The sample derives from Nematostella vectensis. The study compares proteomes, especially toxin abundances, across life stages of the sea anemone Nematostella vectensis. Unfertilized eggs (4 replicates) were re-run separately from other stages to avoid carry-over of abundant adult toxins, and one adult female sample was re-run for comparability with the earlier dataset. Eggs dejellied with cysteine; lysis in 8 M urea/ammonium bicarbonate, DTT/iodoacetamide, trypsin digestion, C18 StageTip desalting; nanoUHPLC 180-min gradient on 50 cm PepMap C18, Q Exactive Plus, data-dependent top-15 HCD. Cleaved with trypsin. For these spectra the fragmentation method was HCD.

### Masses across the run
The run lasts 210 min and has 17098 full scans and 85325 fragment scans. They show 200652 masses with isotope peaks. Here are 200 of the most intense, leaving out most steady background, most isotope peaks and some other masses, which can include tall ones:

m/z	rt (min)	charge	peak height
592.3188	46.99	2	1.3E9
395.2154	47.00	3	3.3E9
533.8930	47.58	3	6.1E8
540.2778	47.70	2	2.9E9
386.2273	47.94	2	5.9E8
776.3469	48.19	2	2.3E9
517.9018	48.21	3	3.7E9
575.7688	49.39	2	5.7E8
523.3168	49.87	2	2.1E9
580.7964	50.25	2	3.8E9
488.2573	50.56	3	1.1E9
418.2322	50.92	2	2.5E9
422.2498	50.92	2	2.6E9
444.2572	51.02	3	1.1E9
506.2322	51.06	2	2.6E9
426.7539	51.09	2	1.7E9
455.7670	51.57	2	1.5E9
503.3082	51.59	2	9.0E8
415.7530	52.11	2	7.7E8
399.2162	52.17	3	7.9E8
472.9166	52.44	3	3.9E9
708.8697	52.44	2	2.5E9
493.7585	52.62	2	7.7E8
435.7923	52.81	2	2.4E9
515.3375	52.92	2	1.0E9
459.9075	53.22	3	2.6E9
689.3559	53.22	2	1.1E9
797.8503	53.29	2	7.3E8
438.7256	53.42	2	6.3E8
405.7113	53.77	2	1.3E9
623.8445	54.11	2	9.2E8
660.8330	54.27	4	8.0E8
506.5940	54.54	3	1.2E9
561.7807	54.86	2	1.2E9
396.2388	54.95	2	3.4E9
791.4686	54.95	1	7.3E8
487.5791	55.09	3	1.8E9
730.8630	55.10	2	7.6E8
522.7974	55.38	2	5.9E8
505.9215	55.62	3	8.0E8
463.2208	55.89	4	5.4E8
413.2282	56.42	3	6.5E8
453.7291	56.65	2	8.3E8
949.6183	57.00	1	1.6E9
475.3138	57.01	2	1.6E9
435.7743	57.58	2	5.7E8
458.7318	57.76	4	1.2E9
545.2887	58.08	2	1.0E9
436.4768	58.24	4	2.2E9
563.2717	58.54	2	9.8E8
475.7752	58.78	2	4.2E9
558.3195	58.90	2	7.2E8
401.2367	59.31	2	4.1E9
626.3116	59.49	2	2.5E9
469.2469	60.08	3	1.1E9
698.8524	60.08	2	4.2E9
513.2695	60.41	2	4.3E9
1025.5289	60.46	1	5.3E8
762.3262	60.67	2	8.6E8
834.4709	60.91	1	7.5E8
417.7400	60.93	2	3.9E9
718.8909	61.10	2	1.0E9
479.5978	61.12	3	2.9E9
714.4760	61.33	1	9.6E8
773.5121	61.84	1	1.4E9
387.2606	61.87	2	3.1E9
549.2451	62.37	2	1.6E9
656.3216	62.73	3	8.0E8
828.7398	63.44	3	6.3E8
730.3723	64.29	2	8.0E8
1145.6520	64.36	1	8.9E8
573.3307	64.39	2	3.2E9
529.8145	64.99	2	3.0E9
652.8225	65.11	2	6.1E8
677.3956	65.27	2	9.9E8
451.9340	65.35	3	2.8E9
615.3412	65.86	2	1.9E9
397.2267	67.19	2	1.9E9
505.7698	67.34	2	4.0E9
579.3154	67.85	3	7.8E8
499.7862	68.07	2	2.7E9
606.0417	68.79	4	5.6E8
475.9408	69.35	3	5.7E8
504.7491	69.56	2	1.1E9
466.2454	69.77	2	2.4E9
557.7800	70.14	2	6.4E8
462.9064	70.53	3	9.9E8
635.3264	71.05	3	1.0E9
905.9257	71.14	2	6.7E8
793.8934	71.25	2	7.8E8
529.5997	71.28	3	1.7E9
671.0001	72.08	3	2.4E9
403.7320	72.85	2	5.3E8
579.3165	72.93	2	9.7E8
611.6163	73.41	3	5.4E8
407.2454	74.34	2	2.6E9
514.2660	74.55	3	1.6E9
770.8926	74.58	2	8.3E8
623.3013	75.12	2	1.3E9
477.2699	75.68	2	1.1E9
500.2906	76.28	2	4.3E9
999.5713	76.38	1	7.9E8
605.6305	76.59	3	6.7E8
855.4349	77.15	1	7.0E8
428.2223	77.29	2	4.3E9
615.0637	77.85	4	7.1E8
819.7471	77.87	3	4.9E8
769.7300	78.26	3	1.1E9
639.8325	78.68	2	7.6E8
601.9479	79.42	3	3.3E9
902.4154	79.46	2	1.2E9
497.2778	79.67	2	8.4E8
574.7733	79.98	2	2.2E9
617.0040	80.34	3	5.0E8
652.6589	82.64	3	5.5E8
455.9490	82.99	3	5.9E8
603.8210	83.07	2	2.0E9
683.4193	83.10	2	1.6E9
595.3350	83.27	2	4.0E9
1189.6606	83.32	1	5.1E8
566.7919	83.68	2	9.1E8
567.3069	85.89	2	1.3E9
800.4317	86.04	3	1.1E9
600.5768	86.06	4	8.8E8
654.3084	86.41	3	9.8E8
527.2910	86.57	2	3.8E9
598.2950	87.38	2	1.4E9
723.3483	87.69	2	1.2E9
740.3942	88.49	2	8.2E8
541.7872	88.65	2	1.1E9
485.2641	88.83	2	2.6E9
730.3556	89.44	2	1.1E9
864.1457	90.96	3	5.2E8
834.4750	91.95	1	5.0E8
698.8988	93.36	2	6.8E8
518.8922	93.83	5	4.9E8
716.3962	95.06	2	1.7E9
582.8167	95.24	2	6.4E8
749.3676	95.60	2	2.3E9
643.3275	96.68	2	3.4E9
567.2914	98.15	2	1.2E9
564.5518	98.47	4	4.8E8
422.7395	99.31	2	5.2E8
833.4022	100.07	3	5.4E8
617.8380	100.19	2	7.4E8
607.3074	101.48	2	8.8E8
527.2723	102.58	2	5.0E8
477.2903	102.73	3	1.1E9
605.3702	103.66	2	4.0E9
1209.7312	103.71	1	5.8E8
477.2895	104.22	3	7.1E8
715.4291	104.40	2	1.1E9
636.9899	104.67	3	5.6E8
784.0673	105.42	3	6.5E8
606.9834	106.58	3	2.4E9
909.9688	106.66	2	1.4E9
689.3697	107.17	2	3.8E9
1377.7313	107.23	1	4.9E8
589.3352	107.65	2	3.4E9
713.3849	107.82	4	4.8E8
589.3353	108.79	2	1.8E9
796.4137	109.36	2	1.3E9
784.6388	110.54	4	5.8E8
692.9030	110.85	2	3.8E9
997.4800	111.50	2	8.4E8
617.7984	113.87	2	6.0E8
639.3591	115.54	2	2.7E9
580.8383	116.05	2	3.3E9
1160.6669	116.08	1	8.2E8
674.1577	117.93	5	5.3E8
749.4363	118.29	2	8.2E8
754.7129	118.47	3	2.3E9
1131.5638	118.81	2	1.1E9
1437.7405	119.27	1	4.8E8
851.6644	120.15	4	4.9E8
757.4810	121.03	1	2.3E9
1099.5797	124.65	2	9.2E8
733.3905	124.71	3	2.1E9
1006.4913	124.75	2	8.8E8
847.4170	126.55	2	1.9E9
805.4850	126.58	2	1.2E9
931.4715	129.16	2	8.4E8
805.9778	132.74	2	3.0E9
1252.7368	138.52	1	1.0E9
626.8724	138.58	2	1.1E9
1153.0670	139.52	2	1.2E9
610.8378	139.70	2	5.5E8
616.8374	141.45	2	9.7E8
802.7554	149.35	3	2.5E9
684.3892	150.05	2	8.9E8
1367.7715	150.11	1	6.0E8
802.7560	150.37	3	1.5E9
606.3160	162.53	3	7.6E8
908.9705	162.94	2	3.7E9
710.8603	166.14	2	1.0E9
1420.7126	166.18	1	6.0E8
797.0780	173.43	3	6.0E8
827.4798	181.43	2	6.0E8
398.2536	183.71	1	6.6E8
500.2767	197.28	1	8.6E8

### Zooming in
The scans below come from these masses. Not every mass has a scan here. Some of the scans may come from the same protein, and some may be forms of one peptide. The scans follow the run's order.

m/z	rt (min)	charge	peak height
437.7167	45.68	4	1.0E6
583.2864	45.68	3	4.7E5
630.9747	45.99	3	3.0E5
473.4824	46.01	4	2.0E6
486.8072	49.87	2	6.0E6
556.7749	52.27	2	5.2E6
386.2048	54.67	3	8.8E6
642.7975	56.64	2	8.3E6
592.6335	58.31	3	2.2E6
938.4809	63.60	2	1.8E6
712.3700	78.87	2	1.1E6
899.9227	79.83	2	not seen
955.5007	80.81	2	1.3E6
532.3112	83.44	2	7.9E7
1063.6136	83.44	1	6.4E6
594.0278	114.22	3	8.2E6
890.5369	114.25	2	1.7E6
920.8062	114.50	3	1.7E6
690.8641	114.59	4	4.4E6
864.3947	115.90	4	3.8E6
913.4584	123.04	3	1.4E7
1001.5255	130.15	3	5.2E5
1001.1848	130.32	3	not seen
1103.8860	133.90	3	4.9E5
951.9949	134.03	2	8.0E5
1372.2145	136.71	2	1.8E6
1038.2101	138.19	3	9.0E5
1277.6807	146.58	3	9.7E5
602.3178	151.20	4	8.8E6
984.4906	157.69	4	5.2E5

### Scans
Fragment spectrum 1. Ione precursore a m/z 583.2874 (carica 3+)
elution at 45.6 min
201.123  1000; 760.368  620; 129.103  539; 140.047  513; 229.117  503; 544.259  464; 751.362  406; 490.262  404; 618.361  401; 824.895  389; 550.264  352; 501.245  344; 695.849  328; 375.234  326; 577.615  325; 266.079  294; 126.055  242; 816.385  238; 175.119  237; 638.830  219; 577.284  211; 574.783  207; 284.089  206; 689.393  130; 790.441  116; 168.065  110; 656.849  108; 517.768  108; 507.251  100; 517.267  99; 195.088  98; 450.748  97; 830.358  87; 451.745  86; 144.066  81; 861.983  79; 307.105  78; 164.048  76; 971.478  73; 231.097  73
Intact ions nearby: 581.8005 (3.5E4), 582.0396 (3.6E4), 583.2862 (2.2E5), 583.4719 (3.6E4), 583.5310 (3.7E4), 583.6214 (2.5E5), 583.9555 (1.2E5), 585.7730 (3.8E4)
Explained peaks: 175.119 = y1 +R | 375.234 = y3 +LS | 490.262 = y4 +D | 618.361 = y5 +K | 689.393 = y6 +A | 790.441 = y7 +T | 517.267 = y9^2 +DQ | 574.783 = y10^2 +D | 638.830 = y11^2 +K | 695.849 = y12^2 +N | 760.368 = y13^2 +E | 507.251 = y13^3 | 824.895 = y14^2 +E | 550.264 = y14^3 | 229.117 = b2 +VE | 830.358 = b7 | 450.748 = y8-18^2 | 751.362 = y13-18^2 | 816.385 = y14-17^2 | 201.123 = a2 | 577.284 = precursor-18^3 | 577.615 = precursor-17^3 | 517.768 = y9^2 13C
What it could be:
- VEENKDDQTAKDLSR - near certain
From: Histidine kinase/HSP90-like ATPase domain-containing protein (NEMVEDRAFT_v1g181671, A7RT97)

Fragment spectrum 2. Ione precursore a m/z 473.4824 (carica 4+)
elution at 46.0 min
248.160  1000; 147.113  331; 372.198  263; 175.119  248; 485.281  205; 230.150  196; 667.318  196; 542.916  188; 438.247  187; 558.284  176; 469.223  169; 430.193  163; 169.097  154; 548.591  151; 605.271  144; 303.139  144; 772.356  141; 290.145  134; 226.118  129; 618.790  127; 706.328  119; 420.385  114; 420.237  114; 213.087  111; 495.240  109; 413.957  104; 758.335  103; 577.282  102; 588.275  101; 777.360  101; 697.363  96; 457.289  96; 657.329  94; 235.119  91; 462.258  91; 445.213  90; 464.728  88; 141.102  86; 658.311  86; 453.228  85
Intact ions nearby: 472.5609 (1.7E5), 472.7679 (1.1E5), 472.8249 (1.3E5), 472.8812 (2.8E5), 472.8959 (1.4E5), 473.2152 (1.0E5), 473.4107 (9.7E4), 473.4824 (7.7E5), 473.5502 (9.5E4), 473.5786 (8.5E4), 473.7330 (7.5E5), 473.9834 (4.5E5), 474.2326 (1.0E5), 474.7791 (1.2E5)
Explained peaks: 147.113 = y1 +K | 248.160 = y2 +T | 462.258 = y4 +VD | 577.282 = y5 +D | 706.328 = y6 +E | 777.360 = y7 +A | 453.228 = y8^2 +K | 618.790 = y11^2 +AME | 667.318 = y12^2 +P | 445.213 = y12^3 | 588.275 = y16^3 | 430.193 = b4 | 558.284 = b5 +K | 548.591 = b15^3 | 230.150 = y2-18 | 658.311 = y12-18^2 | 169.097 = b2-17 | 469.223 = precursor-17^4
What it could be:
- KGEDKPAMEKAEDVDTK - near certain
From: Histidine kinase/HSP90-like ATPase domain-containing protein (NEMVEDRAFT_v1g181671, A7RT97)

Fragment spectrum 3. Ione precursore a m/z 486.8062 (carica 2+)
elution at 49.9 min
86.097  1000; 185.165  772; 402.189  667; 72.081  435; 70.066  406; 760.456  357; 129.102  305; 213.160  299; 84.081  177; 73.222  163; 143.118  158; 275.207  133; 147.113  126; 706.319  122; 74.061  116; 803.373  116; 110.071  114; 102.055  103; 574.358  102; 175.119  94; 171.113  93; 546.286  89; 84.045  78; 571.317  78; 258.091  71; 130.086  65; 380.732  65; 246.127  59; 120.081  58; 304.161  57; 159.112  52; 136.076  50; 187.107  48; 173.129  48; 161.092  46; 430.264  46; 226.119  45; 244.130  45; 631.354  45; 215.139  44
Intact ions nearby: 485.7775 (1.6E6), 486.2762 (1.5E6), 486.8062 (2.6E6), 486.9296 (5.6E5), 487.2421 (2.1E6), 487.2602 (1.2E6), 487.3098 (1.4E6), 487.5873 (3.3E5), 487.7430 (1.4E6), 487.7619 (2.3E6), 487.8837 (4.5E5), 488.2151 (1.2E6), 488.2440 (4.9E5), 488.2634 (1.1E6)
Explained peaks: 147.113 = y1 +K | 275.207 = y2 +K | 574.358 = y5 +ALD | 760.456 = y7 +SV | 380.732 = y7^2 | 430.264 = y8^2 +V | 213.160 = b2 +LV | 129.102 = y1-18 | 130.086 = y1-17 | 185.165 = a2 | 143.118 = internal VA-28 | 159.112 = internal VS-28 | 171.113 = internal VA | 187.107 = internal VS | 244.130 = internal DK | 72.081 = imm(V) | 84.081 = imm(K-17) | 86.097 = imm(L/I)
What it could be:
- LVSVALDKK - near certain
From: WD40 repeat-like protein (NEMVEDRAFT_v1g94209, A7RUR9)

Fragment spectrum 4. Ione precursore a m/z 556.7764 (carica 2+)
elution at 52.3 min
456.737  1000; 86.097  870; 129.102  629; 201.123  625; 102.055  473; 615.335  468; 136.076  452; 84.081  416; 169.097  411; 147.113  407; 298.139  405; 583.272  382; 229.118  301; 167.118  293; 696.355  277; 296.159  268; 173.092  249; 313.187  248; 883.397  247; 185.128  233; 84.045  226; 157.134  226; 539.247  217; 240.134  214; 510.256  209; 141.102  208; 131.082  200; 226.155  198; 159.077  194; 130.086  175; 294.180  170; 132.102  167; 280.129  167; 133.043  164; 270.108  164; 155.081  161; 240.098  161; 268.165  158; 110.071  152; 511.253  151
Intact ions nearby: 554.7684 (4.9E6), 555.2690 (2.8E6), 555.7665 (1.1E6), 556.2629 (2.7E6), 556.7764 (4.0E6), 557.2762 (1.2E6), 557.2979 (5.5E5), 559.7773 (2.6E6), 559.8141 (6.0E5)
Explained peaks: 132.102 = y1 +L | 615.335 = y5 | 456.737 = y8^2 +PAE | 298.139 = b3 +EAP | 280.129 = b3-18 | 102.055 = a1 | 173.092 = a2 | 240.134 = internal APA | 84.045 = imm(E-18) | 84.081 = imm(K-17) | 86.097 = imm(L/I)
What it could be:
- EAPAEPKEEL - very likely
From: Histidine kinase/HSP90-like ATPase domain-containing protein (NEMVEDRAFT_v1g181671, A7RT97)

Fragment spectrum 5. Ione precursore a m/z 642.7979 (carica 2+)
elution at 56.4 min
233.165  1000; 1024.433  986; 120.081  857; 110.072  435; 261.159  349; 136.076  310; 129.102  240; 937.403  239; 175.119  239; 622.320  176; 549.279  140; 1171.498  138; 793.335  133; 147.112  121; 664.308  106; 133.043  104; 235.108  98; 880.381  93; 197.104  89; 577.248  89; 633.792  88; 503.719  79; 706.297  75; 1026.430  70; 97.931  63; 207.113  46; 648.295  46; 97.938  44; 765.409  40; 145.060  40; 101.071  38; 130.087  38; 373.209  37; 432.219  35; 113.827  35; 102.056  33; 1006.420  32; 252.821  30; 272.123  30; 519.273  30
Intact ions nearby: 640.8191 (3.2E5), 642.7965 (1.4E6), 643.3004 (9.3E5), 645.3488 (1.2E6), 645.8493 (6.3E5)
Explained peaks: 175.119 = y1 +R | 549.279 = y4 +C[+57.0215]TI | 664.308 = y5 +D | 880.381 = y7 +SE | 937.403 = y8 +G | 1024.433 = y9 +S | 1171.498 = y10 +F | 261.159 = b2 +IF | 1006.420 = y9-18 | 503.719 = y9-18^2 | 577.248 = y10-18^2 | 233.165 = a2 | 633.792 = precursor-18^2 | 145.060 = internal SG | 207.113 = internal FS-28 | 235.108 = internal FS | 102.056 = imm(E) | 120.081 = imm(F) | 133.043 = imm(C(cam))
What it could be:
- IFSGSEDC[+57.0215]TIR - near certain
From: WD40 repeat-like protein (NEMVEDRAFT_v1g94209, A7RUR9)

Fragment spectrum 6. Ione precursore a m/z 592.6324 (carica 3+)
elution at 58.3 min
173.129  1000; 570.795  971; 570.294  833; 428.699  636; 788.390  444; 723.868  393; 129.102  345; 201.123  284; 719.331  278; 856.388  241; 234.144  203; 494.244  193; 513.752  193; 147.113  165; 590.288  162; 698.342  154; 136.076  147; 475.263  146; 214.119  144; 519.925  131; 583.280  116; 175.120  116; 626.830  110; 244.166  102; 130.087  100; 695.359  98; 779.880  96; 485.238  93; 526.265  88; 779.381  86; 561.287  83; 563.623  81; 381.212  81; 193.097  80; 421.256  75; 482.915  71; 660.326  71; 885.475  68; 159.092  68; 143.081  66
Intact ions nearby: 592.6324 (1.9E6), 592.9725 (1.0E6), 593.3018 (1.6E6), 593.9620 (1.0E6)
Explained peaks: 147.113 = y1 +K | 234.144 = y2 +S | 381.212 = y3 +F | 626.830 = y11^2 | 695.359 = y12^2 +H | 723.868 = y13^2 +G | 482.915 = y13^3 | 788.390 = y14^2 +E | 563.623 = y15^3 +L | 201.123 = b2 +SL | 698.342 = b13^2 | 129.102 = y1-18 | 130.087 = y1-17 | 779.381 = y14-18^2 | 779.880 = y14-17^2 | 173.129 = a2
What it could be:
- SLEGHEDRVTSLAFSK - very likely
From: WD40 repeat-like protein (NEMVEDRAFT_v1g94209, A7RUR9)

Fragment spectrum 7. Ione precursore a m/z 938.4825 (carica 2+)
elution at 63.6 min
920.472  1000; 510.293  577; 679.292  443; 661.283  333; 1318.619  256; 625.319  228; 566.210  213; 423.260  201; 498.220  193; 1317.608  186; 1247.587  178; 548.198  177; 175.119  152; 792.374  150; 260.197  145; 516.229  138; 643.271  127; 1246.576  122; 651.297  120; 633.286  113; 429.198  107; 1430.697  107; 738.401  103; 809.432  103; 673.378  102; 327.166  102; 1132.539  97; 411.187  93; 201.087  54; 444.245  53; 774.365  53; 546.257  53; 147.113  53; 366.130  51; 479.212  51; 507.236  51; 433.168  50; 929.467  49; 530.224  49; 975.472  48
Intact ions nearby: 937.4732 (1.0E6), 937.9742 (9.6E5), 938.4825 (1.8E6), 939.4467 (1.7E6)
Explained peaks: 175.119 = y1 +R | 673.378 = y5 | 1132.539 = y10 | 1246.576 = y11 +N | 1317.608 = y12 +A | 1430.697 = y13 +I | 444.245 = b5 | 327.166 = b4-18 | 792.374 = b16-17^2 | 1247.587 = y11 13C | 1318.619 = y12 13C
What it could be:
- GTSVVIANGTGEDYHVVR picked at isotope +2 - very likely
From: Uncharacterized protein (NEMVEDRAFT_v1g112267, A7SBH3)

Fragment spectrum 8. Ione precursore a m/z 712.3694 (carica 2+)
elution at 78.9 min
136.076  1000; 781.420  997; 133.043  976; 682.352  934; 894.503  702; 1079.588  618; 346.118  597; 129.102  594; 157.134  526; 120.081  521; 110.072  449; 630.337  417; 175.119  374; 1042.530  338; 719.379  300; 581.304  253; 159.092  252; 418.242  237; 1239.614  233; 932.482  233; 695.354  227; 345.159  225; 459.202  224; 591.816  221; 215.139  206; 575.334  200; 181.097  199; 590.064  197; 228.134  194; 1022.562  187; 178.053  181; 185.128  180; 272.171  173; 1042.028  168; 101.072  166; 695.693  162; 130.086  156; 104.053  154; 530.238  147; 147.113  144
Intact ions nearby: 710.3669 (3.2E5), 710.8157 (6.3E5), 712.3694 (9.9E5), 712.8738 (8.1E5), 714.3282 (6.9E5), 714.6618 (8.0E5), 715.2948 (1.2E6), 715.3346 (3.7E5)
Explained peaks: 175.119 = y1 +R | 418.242 = y4 +ATA | 581.304 = y5 +Y | 682.352 = y6 +T | 781.420 = y7 +V | 894.503 = y8 +L | 1022.562 = y9 +Q | 1079.588 = y10 +G | 1239.614 = y11 +C[+57.0215] | 185.128 = b2 +AL | 345.159 = b3 +C[+57.0215] | 530.238 = b5 +GQ | 157.134 = a2 | 346.118 = internal C[+57.0215]GQ | 459.202 = internal LC[+57.0215]GQ | 101.072 = imm(Q) | 133.043 = imm(C(cam)) | 136.076 = imm(Y)
What it could be:
- ALC[+57.0215]GQLVTYATAR - near certain
From: Bromodomain adjacent to zinc finger domain protein 1A (NEMVEDRAFT_v1g96382, A7RWX9)

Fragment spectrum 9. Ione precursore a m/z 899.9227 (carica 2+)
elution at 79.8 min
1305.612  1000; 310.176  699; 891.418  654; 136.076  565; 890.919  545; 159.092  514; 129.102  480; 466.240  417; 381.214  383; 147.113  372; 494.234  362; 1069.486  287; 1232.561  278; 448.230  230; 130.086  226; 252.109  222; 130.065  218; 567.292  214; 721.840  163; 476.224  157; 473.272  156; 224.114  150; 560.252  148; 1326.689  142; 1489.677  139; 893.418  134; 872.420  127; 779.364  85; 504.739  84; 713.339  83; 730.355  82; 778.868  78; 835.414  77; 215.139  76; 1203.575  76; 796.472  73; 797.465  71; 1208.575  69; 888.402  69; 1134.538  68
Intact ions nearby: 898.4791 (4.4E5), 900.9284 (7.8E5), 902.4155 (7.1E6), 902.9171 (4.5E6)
Explained peaks: 147.113 = y1 +K | 310.176 = y2 +Y | 381.214 = y3 +A | 567.292 = y4 +W | 730.355 = y5 +Y | 893.418 = y6 +Y | 1208.575 = y9 +ESV | 1305.612 = y10 +P | 721.840 = y11^2 +H | 778.868 = y12^2 +N | 835.414 = y13^2 +I | 494.234 = b4 | 1069.486 = b9 | 1232.561 = b10 +Y | 1489.677 = b12 +WA | 129.102 = y1-18 | 130.086 = y1-17 | 713.339 = y5-17 | 476.224 = b4-18 | 215.139 = a2 | 466.240 = a4 | 890.919 = precursor-18^2 | 891.418 = precursor-17^2 | 224.114 = internal NH-28 | 252.109 = internal NH | 136.076 = imm(Y) | 159.092 = imm(W) | 779.364 = y12^2 13C
What it could be:
- EINHPESVYYWAYK - near certain
From: deoxyhypusine synthase (NEMVEDRAFT_v1g172583, A7SNR4)

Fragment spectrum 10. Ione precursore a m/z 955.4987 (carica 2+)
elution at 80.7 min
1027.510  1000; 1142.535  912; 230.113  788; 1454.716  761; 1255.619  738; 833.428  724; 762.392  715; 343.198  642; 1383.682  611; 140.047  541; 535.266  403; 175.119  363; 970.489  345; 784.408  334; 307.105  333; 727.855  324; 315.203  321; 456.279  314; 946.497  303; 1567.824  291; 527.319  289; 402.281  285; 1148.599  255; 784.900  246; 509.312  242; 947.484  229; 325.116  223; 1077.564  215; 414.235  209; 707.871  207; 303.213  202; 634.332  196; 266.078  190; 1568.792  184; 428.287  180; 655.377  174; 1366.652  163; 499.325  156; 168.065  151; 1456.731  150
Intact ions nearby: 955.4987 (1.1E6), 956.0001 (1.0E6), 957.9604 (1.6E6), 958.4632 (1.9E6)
Explained peaks: 175.119 = y1 +R | 535.266 = y4 +TC[+57.0215]V | 634.332 = y5 +V | 762.392 = y7 +GA | 833.428 = y8 +A | 970.489 = y9 +H | 1027.510 = y10 +G | 1142.535 = y11 +D | 1255.619 = y12 +L | 1383.682 = y13 +Q | 1454.716 = y14 +A | 727.855 = y14^2 | 784.408 = y15^2 +L | 230.113 = b3 +TGA | 343.198 = b4 +L | 456.279 = b5 +L | 527.319 = b6 +A | 655.377 = b7 +Q | 1077.564 = b11 | 1148.599 = b12 +A | 1366.652 = y13-17 | 509.312 = b6-18 | 315.203 = a4 | 428.287 = a5 | 499.325 = a6 | 946.497 = precursor-18^2
What it could be:
- TGALLAQLDGHAGAVTC[+57.0215]VR - near certain
From: WD40 repeat-like protein (NEMVEDRAFT_v1g94209, A7RUR9)

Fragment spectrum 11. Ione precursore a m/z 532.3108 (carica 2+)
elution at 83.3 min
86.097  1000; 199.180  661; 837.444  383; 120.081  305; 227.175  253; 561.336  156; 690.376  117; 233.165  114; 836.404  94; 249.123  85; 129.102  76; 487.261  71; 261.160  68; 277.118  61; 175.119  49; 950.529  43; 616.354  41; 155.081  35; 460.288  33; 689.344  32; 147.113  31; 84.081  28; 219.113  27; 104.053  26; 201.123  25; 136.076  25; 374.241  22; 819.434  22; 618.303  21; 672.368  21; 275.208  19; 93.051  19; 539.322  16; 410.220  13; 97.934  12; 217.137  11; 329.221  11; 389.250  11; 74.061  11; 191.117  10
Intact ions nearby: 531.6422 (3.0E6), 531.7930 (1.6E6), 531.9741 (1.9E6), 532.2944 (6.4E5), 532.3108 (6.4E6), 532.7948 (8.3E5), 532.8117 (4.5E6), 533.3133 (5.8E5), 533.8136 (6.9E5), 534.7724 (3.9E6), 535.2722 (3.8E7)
Explained peaks: 175.119 = y1 +R | 389.250 = y3 +TL | 460.288 = y4 +A | 561.336 = y5 +T | 690.376 = y6 +E | 837.444 = y7 +F | 950.529 = y8 +L | 227.175 = b2 +IL | 374.241 = b3 +F | 672.368 = y6-18 | 819.434 = y7-18 | 410.220 = y7-18^2 | 199.180 = a2 | 233.165 = internal LF-28 | 249.123 = internal FE-28 | 261.160 = internal LF | 277.118 = internal FE | 74.061 = imm(T) | 86.097 = imm(L/I) | 120.081 = imm(F)
What it could be:
- ILFETATLR - near certain
From: Histidine kinase/HSP90-like ATPase domain-containing protein (NEMVEDRAFT_v1g181671, A7RT97)

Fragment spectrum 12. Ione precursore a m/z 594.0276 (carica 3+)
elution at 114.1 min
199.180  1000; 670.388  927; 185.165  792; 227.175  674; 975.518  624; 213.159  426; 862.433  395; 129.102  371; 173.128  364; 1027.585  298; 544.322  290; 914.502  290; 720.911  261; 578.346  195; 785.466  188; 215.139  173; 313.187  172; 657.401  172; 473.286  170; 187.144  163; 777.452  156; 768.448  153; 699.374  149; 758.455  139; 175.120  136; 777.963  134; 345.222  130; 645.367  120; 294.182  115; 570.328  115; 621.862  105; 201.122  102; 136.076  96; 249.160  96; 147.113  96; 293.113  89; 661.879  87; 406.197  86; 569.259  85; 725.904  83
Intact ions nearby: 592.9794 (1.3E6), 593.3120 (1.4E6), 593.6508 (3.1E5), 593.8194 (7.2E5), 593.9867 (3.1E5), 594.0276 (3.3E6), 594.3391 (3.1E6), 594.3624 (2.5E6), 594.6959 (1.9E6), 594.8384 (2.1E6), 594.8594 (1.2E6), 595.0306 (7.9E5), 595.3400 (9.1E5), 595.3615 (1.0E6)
Explained peaks: 175.120 = y1 +R | 345.222 = y3 +GL | 473.286 = y4 +Q | 544.322 = y5 +A | 657.401 = y6 +L | 785.466 = y7 +Q | 914.502 = y8 +E | 1027.585 = y9 +L | 578.346 = y10^2 +K | 621.862 = y11^2 +S | 670.388 = y12^2 +P | 720.911 = y13^2 +T | 777.452 = y14^2 +L | 227.175 = b2 +LL | 768.448 = y7-17 | 661.879 = y12-17^2 | 199.180 = a2 | 187.144 = internal LT-28 | 215.139 = internal LT | 313.187 = internal PSK
What it could be:
- LLLTPSKLEQLAQGLR - near certain
From: Uncharacterized protein (NEMVEDRAFT_v1g112267, A7SBH3)

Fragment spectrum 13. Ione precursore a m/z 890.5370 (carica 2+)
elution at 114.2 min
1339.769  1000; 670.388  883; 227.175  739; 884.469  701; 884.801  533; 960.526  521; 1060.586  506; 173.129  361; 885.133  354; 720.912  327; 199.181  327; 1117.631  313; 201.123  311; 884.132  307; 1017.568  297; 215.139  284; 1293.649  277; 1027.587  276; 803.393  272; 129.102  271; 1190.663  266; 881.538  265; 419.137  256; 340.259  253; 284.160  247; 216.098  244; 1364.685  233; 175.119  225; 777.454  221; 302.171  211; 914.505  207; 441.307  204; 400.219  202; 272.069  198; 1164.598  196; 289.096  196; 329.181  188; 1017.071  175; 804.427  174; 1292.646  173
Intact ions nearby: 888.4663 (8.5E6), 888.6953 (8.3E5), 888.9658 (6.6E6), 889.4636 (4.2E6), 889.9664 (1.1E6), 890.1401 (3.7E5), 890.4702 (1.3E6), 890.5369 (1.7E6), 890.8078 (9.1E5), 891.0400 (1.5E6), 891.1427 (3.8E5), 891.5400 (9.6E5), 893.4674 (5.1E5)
Same neutral mass as scan 12, in a different charge state and at about the same time. Shared peaks include that scan's b2, y1, y8, y9, y12^2, y13^2 and y14^2.
Explained peaks: 175.119 = y1 +R | 914.505 = y8 | 1027.587 = y9 +L | 1339.769 = y12 +PSK | 670.388 = y12^2 | 720.912 = y13^2 +T | 777.454 = y14^2 +L | 227.175 = b2 +LL | 340.259 = b3 +L | 441.307 = b4 +T | 199.181 = a2 | 881.538 = precursor-18^2
What it could be:
- LLLTPSKLEQLAQGLR - very likely
From: Uncharacterized protein (NEMVEDRAFT_v1g112267, A7SBH3)

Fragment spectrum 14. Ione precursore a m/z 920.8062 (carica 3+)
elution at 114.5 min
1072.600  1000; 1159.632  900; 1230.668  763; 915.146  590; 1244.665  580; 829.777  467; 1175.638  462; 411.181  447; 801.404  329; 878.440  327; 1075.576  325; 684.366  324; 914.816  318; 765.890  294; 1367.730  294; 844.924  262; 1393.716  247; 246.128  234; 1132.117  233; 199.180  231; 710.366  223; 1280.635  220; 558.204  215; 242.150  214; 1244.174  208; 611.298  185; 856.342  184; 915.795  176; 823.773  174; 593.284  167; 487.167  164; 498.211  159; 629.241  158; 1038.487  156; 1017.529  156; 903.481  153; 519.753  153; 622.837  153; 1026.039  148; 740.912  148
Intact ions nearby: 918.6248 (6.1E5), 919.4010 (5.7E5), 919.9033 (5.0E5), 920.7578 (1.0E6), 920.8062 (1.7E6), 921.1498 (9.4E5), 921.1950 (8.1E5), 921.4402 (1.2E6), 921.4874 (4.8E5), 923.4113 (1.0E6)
Explained peaks: 1072.600 = y10 | 1159.632 = y11 +S | 1230.668 = y12 +A | 1367.730 = y13 +H | 684.366 = y13^2 | 740.912 = y14^2 +L | 1026.039 = y19^2 | 1075.576 = y20^2 +V | 1132.117 = y21^2 +L | 1175.638 = y22^2 +S | 1244.174 = y23^2 +H | 829.777 = y23^3 | 411.181 = b3 +C[+57.0215]LH | 498.211 = b4 +S | 611.298 = b5 +L | 710.366 = b6 +V | 519.753 = b9^2 +QEA | 1280.635 = b11 +LE | 1393.716 = b12 +L | 765.890 = b13^2 +H | 801.404 = b14^2 +A | 844.924 = b15^2 +S | 1017.529 = y19-17^2 | 593.284 = b5-18 | 246.128 = a2 | 914.816 = precursor-18^3 | 915.146 = precursor-17^3 | 1244.665 = y23^2 13C
What it could be:
- C[+57.0215]LHSLVQEALELHASPEAVSLISTR - very likely
From: Uncharacterized protein (NEMVEDRAFT_v1g112267, A7SBH3)

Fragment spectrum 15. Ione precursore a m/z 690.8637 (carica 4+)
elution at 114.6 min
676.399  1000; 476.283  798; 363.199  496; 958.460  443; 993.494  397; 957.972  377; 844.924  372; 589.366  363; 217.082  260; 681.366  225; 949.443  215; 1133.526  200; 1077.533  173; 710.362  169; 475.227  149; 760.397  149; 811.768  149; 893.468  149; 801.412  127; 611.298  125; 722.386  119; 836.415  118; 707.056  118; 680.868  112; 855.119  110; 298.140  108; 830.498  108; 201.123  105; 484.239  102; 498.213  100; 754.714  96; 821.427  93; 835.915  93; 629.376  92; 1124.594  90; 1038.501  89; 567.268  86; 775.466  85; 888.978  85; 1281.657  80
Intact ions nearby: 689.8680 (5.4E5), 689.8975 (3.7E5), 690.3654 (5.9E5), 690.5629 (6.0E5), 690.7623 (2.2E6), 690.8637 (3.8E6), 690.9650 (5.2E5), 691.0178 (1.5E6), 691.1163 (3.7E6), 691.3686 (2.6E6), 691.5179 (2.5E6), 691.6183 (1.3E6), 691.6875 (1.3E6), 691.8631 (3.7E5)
The same neutral mass as scan 14, in a different charge state and at about the same time. Recurring here: that scan's b4, b5, b6, b14^2 and b15^2.
Explained peaks: 363.199 = y3 +STR | 476.283 = y4 +I | 589.366 = y5 +L | 676.399 = y6 +S | 775.466 = y7 +V | 498.213 = b4 | 611.298 = b5 +L | 710.362 = b6 +V | 484.239 = b8^2 +QE | 1038.501 = b9 +A | 801.412 = b14^2 | 844.924 = b15^2 +S | 957.972 = b17^2 +PE | 993.494 = b18^2 +A | 888.978 = y17-17^2 | 475.227 = b8-18^2 | 835.915 = b15-18^2 | 836.415 = b15-17^2 | 1077.533 = b20-18^2 | 201.123 = internal SL | 298.140 = internal PEA
What it could be:
- C[+57.0215]LHSLVQEALELHASPEAVSLISTR - near certain
From: Uncharacterized protein (NEMVEDRAFT_v1g112267, A7SBH3)

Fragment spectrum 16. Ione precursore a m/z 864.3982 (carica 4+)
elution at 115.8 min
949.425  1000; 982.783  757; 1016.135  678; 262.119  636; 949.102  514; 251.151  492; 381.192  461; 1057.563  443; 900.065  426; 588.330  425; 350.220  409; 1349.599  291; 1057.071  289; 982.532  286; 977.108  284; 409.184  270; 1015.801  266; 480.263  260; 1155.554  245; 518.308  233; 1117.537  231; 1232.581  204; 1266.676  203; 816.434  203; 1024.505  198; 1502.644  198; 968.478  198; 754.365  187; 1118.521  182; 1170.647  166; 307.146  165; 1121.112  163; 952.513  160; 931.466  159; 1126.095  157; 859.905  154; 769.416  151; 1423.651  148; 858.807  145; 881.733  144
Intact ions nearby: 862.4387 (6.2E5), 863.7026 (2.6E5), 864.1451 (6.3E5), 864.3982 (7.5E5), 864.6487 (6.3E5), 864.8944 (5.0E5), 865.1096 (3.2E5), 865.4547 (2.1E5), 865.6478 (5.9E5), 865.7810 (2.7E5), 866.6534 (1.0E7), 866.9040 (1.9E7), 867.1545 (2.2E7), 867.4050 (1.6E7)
Explained peaks: 588.330 = y5 | 816.434 = y7 +LD | 931.466 = y8 +D | 1117.537 = y10 +GE | 1232.581 = y11 +D | 754.365 = y13^2 +KF | 1155.554 = y20^2 | 1349.599 = y24^2 | 900.065 = y24^3 | 949.102 = y25^3 +F | 982.783 = y26^3 +T | 1015.801 = y27^3 +V | 262.119 = b3 +GFG | 409.184 = b4 +F | 381.192 = a4 | 859.905 = precursor-17^4 | 1016.135 = y27^3 13C
What it could be:
- GFGFVTFGSEDEMDKAIDKFDGEDLDGRPMK picked at isotope +1 - very likely
From: RRM domain-containing protein (NEMVEDRAFT_v1g246169, A7SMA3)

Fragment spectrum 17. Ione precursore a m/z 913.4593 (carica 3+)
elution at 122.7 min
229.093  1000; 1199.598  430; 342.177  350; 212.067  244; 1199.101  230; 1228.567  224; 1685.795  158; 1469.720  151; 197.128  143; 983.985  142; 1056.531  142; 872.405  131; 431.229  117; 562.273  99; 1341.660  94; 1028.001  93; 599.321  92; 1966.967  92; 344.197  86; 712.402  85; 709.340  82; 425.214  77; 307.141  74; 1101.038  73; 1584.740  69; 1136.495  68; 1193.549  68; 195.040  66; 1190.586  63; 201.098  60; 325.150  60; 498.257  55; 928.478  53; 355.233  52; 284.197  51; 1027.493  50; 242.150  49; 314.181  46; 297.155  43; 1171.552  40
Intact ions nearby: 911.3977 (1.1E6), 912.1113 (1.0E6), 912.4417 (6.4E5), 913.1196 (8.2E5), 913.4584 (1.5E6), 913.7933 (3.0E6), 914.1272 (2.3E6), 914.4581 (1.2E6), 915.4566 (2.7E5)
Explained peaks: 425.214 = y3 +SYR | 562.273 = y4 +H | 709.340 = y5 +F | 872.405 = y6 +Y | 1056.531 = y8 +AI | 1171.552 = y9 +D | 1228.567 = y10 +G | 1341.660 = y11 +I | 1469.720 = y13 +GA | 1584.740 = y14 +D | 1685.795 = y15 +T | 1966.967 = y18 +PAI | 983.985 = y18^2 | 1027.493 = y19^2 +S | 1101.038 = y20^2 +F | 1199.101 = y22^2 +PV | 229.093 = b2 +NN | 342.177 = b3 +I | 1190.586 = y22-17^2 | 212.067 = b2-17 | 325.150 = b3-17 | 201.098 = a2 | 314.181 = a3 | 197.128 = internal PV | 242.150 = internal GAI | 344.197 = internal PVF | 431.229 = internal PVFS | 498.257 = internal PAITD | 599.321 = internal PVFSPA | 1028.001 = y19^2 13C | 1199.598 = y22^2 13C
What it could be:
- NNIPVFSPAITDGAIGDAIYFHSYR - near certain
From: deoxyhypusine synthase (NEMVEDRAFT_v1g172583, A7SNR4)

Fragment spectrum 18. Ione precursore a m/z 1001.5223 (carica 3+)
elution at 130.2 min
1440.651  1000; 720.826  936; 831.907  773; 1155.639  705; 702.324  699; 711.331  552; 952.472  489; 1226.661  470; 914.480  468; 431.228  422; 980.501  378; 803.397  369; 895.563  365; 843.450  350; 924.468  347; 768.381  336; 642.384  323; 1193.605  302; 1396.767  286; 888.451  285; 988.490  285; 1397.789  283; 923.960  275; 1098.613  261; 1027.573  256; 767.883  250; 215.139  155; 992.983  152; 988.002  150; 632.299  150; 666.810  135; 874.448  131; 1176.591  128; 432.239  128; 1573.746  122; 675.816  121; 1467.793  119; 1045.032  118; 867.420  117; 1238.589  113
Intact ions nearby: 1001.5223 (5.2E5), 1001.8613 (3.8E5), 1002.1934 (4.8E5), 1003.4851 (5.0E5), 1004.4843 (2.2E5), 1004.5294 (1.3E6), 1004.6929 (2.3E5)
Explained peaks: 432.239 = y4 | 642.384 = y6 +PI | 843.450 = y8 +SN | 914.480 = y9 +A | 1027.573 = y10 +I | 1098.613 = y11 +A | 1155.639 = y12 +G | 1226.661 = y13 +A | 1396.767 = y15 +GL | 1467.793 = y16 +A | 632.299 = b12^2 | 675.816 = b13^2 +S | 711.331 = b14^2 +A | 767.883 = b15^2 +I | 803.397 = b16^2 +A | 831.907 = b17^2 +G | 888.451 = b18^2 +L | 923.960 = b19^2 +A | 952.472 = b20^2 +G | 988.002 = b21^2 +A | 666.810 = b13-18^2 | 702.324 = b14-18^2 | 768.381 = b15^2 13C | 924.468 = b19^2 13C
What it could be:
- LMGDHPGTHFVASAIAGLAGAIASNPIDVAK picked at isotope +1 - very likely
From: Uncharacterized protein (NEMVEDRAFT_v1g186944, A7S8H5)

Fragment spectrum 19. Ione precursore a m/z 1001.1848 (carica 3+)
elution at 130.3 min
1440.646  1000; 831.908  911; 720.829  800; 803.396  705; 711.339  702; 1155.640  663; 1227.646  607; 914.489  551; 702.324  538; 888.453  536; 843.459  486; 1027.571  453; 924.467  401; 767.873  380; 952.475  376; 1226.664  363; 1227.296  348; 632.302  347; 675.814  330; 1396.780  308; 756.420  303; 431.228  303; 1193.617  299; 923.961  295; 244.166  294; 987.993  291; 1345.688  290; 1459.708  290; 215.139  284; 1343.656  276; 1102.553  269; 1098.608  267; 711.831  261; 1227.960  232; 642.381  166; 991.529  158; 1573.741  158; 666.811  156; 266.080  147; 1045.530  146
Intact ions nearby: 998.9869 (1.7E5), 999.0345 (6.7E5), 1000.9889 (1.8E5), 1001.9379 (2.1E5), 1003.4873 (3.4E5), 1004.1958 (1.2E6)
Explained peaks: 642.381 = y6 | 756.420 = y7 +N | 843.459 = y8 +S | 914.489 = y9 +A | 1027.571 = y10 +I | 1098.608 = y11 +A | 1155.640 = y12 +G | 1226.664 = y13 +A | 1396.780 = y15 +GL | 632.302 = b12^2 | 675.814 = b13^2 +S | 711.339 = b14^2 +A | 767.873 = b15^2 +I | 803.396 = b16^2 +A | 831.908 = b17^2 +G | 888.453 = b18^2 +L | 923.961 = b19^2 +A | 952.475 = b20^2 +G | 987.993 = b21^2 +A | 666.811 = b13-18^2 | 702.324 = b14-18^2 | 924.467 = b19^2 13C
What it could be:
- LMGDHPGTHFVASAIAGLAGAIASNPIDVAK - very likely
From: Uncharacterized protein (NEMVEDRAFT_v1g186944, A7S8H5)

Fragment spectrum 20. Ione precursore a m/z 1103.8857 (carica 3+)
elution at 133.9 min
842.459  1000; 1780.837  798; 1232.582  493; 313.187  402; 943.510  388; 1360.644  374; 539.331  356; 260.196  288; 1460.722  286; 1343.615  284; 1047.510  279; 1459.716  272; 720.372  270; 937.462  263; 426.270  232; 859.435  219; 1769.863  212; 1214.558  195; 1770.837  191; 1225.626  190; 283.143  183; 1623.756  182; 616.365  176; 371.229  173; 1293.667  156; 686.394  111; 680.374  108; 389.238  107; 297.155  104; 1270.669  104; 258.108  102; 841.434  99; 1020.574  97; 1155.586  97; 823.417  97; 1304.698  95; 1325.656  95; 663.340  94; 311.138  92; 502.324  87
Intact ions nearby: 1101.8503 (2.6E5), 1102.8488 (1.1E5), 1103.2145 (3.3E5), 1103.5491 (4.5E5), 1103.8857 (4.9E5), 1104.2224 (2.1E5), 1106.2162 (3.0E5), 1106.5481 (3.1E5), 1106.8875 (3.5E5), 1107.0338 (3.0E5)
Explained peaks: 260.196 = y2 +LK | 389.238 = y3 +E | 502.324 = y4 +L | 616.365 = y5 +N | 842.459 = y7 +PE | 943.510 = y8 +T | 1232.582 = y10 +EC[+57.0215] | 1360.644 = y11 +Q | 1459.716 = y12 +V | 859.435 = b8 | 1155.586 = b11 +PQA | 371.229 = y3-18 | 1214.558 = y10-18 | 1343.615 = y11-17 | 841.434 = b8-18 | 258.108 = internal QE | 283.143 = internal FY-28 | 297.155 = internal PQA | 311.138 = internal FY | 313.187 = internal QAL | 1460.722 = y12 13C
What it could be:
- LVTTTDDLPQALNGVFYVQEC[+57.0215]TPENLELK picked at isotope +2 - very likely
From: Lambda-crystallin homolog (NEMVEDRAFT_v1g168735, A7SBT1)

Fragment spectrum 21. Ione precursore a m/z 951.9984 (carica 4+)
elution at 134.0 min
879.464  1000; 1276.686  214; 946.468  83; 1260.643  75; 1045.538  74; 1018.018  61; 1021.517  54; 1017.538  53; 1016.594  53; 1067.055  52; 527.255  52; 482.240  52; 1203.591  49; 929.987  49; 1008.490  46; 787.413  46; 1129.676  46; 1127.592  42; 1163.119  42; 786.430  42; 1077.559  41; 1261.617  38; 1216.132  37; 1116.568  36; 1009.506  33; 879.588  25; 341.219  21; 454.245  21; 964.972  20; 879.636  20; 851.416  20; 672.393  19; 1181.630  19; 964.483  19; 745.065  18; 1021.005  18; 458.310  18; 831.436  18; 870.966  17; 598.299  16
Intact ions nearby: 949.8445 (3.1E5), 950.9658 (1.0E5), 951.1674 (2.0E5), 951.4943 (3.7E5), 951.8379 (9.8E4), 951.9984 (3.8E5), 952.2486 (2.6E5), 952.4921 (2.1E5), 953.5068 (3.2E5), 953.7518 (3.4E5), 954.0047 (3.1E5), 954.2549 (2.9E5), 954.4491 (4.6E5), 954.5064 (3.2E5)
Explained peaks: 672.393 = y6 | 786.430 = y7 +N | 946.468 = y8 +C[+57.0215] | 1045.538 = y9 +V | 1116.568 = y10 +A | 1203.591 = y11 +S | 1260.643 = y12 +G | 1017.538 = b18^2 | 1067.055 = b19^2 +V | 787.413 = b22^3 +VAG | 1216.132 = b23^2 +A
What it could be:
- ILVKDPKDETLFVNGFC[+57.0215]GVVAGALGSAVC[+57.0215]NPTDVLK picked at isotope +1 - very likely
From: Uncharacterized protein (NEMVEDRAFT_v1g186944, A7S8H5)

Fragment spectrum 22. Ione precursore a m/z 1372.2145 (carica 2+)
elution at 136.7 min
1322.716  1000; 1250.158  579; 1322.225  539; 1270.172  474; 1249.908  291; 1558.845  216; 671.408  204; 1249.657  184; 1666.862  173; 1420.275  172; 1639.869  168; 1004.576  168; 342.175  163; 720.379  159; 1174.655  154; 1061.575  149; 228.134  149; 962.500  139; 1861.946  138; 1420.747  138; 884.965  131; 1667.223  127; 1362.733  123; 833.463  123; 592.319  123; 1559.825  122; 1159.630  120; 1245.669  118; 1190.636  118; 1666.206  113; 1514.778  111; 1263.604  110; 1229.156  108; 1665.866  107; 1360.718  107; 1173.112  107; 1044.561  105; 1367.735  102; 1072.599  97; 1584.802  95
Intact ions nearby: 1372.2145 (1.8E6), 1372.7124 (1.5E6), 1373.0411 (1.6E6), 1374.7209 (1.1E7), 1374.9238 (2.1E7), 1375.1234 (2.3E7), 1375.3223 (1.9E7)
Explained peaks: 1072.599 = y10 | 1159.630 = y11 +S | 1367.735 = y13 +HA | 1263.604 = b11
What it could be:
- C[+39.9949]LHSLVQEALELHASPEAVSLISTR - long shot
From: Uncharacterized protein (NEMVEDRAFT_v1g112267, A7SBH3), if the peptide is right

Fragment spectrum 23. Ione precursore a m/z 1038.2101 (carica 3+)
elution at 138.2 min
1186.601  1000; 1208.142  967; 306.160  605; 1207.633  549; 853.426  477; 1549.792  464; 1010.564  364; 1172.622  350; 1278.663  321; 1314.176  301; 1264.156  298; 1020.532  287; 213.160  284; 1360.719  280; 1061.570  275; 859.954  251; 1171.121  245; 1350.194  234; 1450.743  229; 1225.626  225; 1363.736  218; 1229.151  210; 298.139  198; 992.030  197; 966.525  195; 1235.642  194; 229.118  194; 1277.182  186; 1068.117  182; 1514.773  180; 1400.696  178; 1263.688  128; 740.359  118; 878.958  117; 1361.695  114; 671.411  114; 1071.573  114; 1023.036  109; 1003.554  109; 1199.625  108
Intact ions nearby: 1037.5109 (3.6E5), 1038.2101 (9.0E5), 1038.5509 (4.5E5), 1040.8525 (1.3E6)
Explained peaks: 306.160 = y2 +MR | 853.426 = y7 | 1186.601 = y10 +PHV | 1514.773 = y13 +SLQ | 878.958 = y15^2 +LE | 992.030 = y17^2 +LL | 1278.663 = y22^2 | 1314.176 = y23^2 +A | 1450.743 = y26^2 +TTA | 213.160 = b2 +VL | 1225.626 = b12-18
What it could be:
- VLTTAASEEEVLLLESLQPHVGYVIDMR - very likely
From: Enoyl reductase (ER) domain-containing protein (NEMVEDRAFT_v1g168923, A7SCF3)

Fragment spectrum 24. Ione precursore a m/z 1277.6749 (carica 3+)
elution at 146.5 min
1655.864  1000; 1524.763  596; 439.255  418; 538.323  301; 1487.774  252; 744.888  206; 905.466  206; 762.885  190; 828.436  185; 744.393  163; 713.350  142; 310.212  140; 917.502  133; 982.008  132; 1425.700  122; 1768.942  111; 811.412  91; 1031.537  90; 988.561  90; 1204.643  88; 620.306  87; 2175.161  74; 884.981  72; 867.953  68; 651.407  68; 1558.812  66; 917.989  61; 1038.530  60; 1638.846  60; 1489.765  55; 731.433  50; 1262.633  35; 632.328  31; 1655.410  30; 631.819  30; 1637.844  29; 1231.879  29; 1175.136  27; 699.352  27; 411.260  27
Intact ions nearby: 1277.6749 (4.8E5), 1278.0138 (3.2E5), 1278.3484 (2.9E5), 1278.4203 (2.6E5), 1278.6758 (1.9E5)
Explained peaks: 731.433 = y6 | 988.561 = y9 +ASV | 1204.643 = y11 +TD | 1487.774 = y13 +PW | 744.393 = y13^2 | 1558.812 = y14 +A | 1655.864 = y15 +P | 828.436 = y15^2 | 1768.942 = y16 +I | 884.981 = y16^2 | 905.466 = b8 | 1262.633 = b11 +PPY | 631.819 = b11^2 | 1425.700 = b12 +Y | 713.350 = b12^2 | 1524.763 = b13 +V | 762.885 = b13^2 | 811.412 = b14^2 +P | 867.953 = b15^2 +L | 982.008 = b17^2 +VE | 1031.537 = b18^2 +V | 2175.161 = b19 +I | 1637.844 = y15-18 | 1638.846 = y15-17 | 310.212 = internal VPL | 439.255 = internal PLVE | 538.323 = internal PLVEV | 620.306 = internal PPYYV | 651.407 = internal PLVEVI | 744.888 = y13^2 13C
What it could be:
- C[+57.0215]IVAHPINPPYYVPLVEVIPAPWTDASVIEQTIK picked at isotope +1 - very likely
From: Lambda-crystallin homolog (NEMVEDRAFT_v1g168735, A7SBT1)

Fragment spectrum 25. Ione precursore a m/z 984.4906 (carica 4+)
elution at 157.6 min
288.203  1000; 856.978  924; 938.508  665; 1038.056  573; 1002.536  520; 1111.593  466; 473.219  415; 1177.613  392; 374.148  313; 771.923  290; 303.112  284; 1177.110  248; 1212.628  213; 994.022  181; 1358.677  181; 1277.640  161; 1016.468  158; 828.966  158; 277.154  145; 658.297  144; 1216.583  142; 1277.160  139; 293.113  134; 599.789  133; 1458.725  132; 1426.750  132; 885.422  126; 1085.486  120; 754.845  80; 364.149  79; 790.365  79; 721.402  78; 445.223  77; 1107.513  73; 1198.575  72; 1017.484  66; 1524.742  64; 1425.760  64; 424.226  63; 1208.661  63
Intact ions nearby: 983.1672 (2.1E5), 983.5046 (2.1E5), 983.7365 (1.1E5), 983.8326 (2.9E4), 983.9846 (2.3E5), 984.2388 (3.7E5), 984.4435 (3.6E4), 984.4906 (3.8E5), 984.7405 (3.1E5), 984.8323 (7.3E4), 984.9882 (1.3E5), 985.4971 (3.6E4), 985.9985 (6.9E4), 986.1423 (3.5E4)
Explained peaks: 288.203 = y2 +LR | 721.402 = y12^2 | 771.923 = y13^2 +T | 856.978 = y15^2 +GL | 938.508 = y16^2 +Y | 1002.536 = y17^2 +Q | 1038.056 = y18^2 +A | 1111.593 = y19^2 +F | 1177.110 = y20^2 +M | 1212.628 = y21^2 +A | 1277.160 = y22^2 +E | 1358.677 = y23^2 +Y | 1458.725 = y25^2 +SL | 303.112 = b3 +AC[+57.0215]A | 374.148 = b4 +A | 473.219 = b5 +V | 658.297 = b7 +GQ | 885.422 = b10 +GGL | 1016.468 = b11 +M | 1216.583 = b13 +SL | 994.022 = y17-17^2 | 1085.486 = b12-18 | 1198.575 = b13-18 | 445.223 = a5 | 277.154 = internal LY | 293.113 = internal YE | 364.149 = internal YEA | 1177.613 = y20^2 13C
What it could be:
- AC[+57.0215]AAVGQGGLMSLYEAMFAQYGLTC[+57.0215]GQILLTRPDLR picked at isotope +3 - near certain
From: Uncharacterized protein (NEMVEDRAFT_v1g112267, A7SBH3)

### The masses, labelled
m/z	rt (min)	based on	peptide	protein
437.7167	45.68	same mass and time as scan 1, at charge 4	VEENKDDQTAKDLSR	Histidine kinase/HSP90-like ATPase domain-containing protein (A7RT97)
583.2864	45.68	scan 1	VEENKDDQTAKDLSR	Histidine kinase/HSP90-like ATPase domain-containing protein (A7RT97)
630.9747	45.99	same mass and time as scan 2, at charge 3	KGEDKPAMEKAEDVDTK	Histidine kinase/HSP90-like ATPase domain-containing protein (A7RT97)
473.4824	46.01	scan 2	KGEDKPAMEKAEDVDTK	Histidine kinase/HSP90-like ATPase domain-containing protein (A7RT97)
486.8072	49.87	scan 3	LVSVALDKK	WD40 repeat-like protein (A7RUR9)
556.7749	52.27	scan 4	EAPAEPKEEL	Histidine kinase/HSP90-like ATPase domain-containing protein (A7RT97)
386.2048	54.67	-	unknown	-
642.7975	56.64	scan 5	IFSGSEDC[+57.0215]TIR	WD40 repeat-like protein (A7RUR9)
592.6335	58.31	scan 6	SLEGHEDRVTSLAFSK	WD40 repeat-like protein (A7RUR9)
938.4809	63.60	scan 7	GTSVVIANGTGEDYHVVR picked at isotope +2	Uncharacterized protein (A7SBH3)
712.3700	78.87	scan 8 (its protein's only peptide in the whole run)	ALC[+57.0215]GQLVTYATAR	Bromodomain adjacent to zinc finger domain protein 1A (A7RWX9) (rests on one peptide)
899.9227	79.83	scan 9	EINHPESVYYWAYK	deoxyhypusine synthase (A7SNR4)
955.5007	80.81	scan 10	TGALLAQLDGHAGAVTC[+57.0215]VR	WD40 repeat-like protein (A7RUR9)
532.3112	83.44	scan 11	ILFETATLR	Histidine kinase/HSP90-like ATPase domain-containing protein (A7RT97)
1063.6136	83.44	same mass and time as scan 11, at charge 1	ILFETATLR	Histidine kinase/HSP90-like ATPase domain-containing protein (A7RT97)
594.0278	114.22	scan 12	LLLTPSKLEQLAQGLR	Uncharacterized protein (A7SBH3)
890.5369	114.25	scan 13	LLLTPSKLEQLAQGLR	Uncharacterized protein (A7SBH3)
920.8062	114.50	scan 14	C[+57.0215]LHSLVQEALELHASPEAVSLISTR	Uncharacterized protein (A7SBH3)
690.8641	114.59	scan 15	C[+57.0215]LHSLVQEALELHASPEAVSLISTR	Uncharacterized protein (A7SBH3)
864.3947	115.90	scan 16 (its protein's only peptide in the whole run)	GFGFVTFGSEDEMDKAIDKFDGEDLDGRPMK picked at isotope +1	RRM domain-containing protein (A7SMA3) (rests on one peptide)
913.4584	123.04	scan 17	NNIPVFSPAITDGAIGDAIYFHSYR	deoxyhypusine synthase (A7SNR4)
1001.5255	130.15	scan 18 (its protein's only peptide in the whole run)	LMGDHPGTHFVASAIAGLAGAIASNPIDVAK picked at isotope +1	Uncharacterized protein (A7S8H5) (rests on one peptide)
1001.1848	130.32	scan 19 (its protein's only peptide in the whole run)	LMGDHPGTHFVASAIAGLAGAIASNPIDVAK	Uncharacterized protein (A7S8H5) (rests on one peptide)
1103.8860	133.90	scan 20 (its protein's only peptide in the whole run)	LVTTTDDLPQALNGVFYVQEC[+57.0215]TPENLELK picked at isotope +2	Lambda-crystallin homolog (A7SBT1) (rests on one peptide)
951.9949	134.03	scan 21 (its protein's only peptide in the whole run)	ILVKDPKDETLFVNGFC[+57.0215]GVVAGALGSAVC[+57.0215]NPTDVLK picked at isotope +1	Uncharacterized protein (A7S8H5) (rests on one peptide)
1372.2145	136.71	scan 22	C[+39.9949]LHSLVQEALELHASPEAVSLISTR (only a guess)	Uncharacterized protein (A7SBH3), if the peptide is right
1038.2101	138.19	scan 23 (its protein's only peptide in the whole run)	VLTTAASEEEVLLLESLQPHVGYVIDMR	Enoyl reductase (ER) domain-containing protein (A7SCF3) (rests on one peptide)
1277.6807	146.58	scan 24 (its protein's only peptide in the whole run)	C[+57.0215]IVAHPINPPYYVPLVEVIPAPWTDASVIEQTIK picked at isotope +1	Lambda-crystallin homolog (A7SBT1) (rests on one peptide)
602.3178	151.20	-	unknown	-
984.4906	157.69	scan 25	AC[+57.0215]AAVGQGGLMSLYEAMFAQYGLTC[+57.0215]GQILLTRPDLR picked at isotope +3	Uncharacterized protein (A7SBH3)

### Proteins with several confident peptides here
- Scans 1, 2, 4 and 11: 4 peptides of Histidine kinase/HSP90-like ATPase domain-containing protein (NEMVEDRAFT_v1g181671, A7RT97). These scans cover residues 718-741, 800-816 and 838-847 of its 847 residues.
- Scans 3, 5, 6 and 10: 4 peptides of WD40 repeat-like protein (NEMVEDRAFT_v1g94209, A7RUR9). These scans cover residues 3-13, 19-37, 66-81 and 86-94 of its 273 residues.
- Scans 7, 12, 13, 14, 15 and 25: 4 peptides of Uncharacterized protein (NEMVEDRAFT_v1g112267, A7SBH3). These scans cover residues 120-155, 280-297, 384-399 and 473-497 of its 757 residues. Scan 22 may belong here too.
- Scans 9 and 17: 2 peptides of deoxyhypusine synthase (NEMVEDRAFT_v1g172583, A7SNR4). These scans cover residues 213-251 of its 366 residues.
- Scans 18, 19 and 21: 2 peptides of Uncharacterized protein (NEMVEDRAFT_v1g186944, A7S8H5). These scans cover residues 93-128 and 196-226 of its 299 residues.
- Scans 20 and 24: 2 peptides of Lambda-crystallin homolog (NEMVEDRAFT_v1g168735, A7SBT1). These scans cover residues 77-105 and 145-178 of its 322 residues.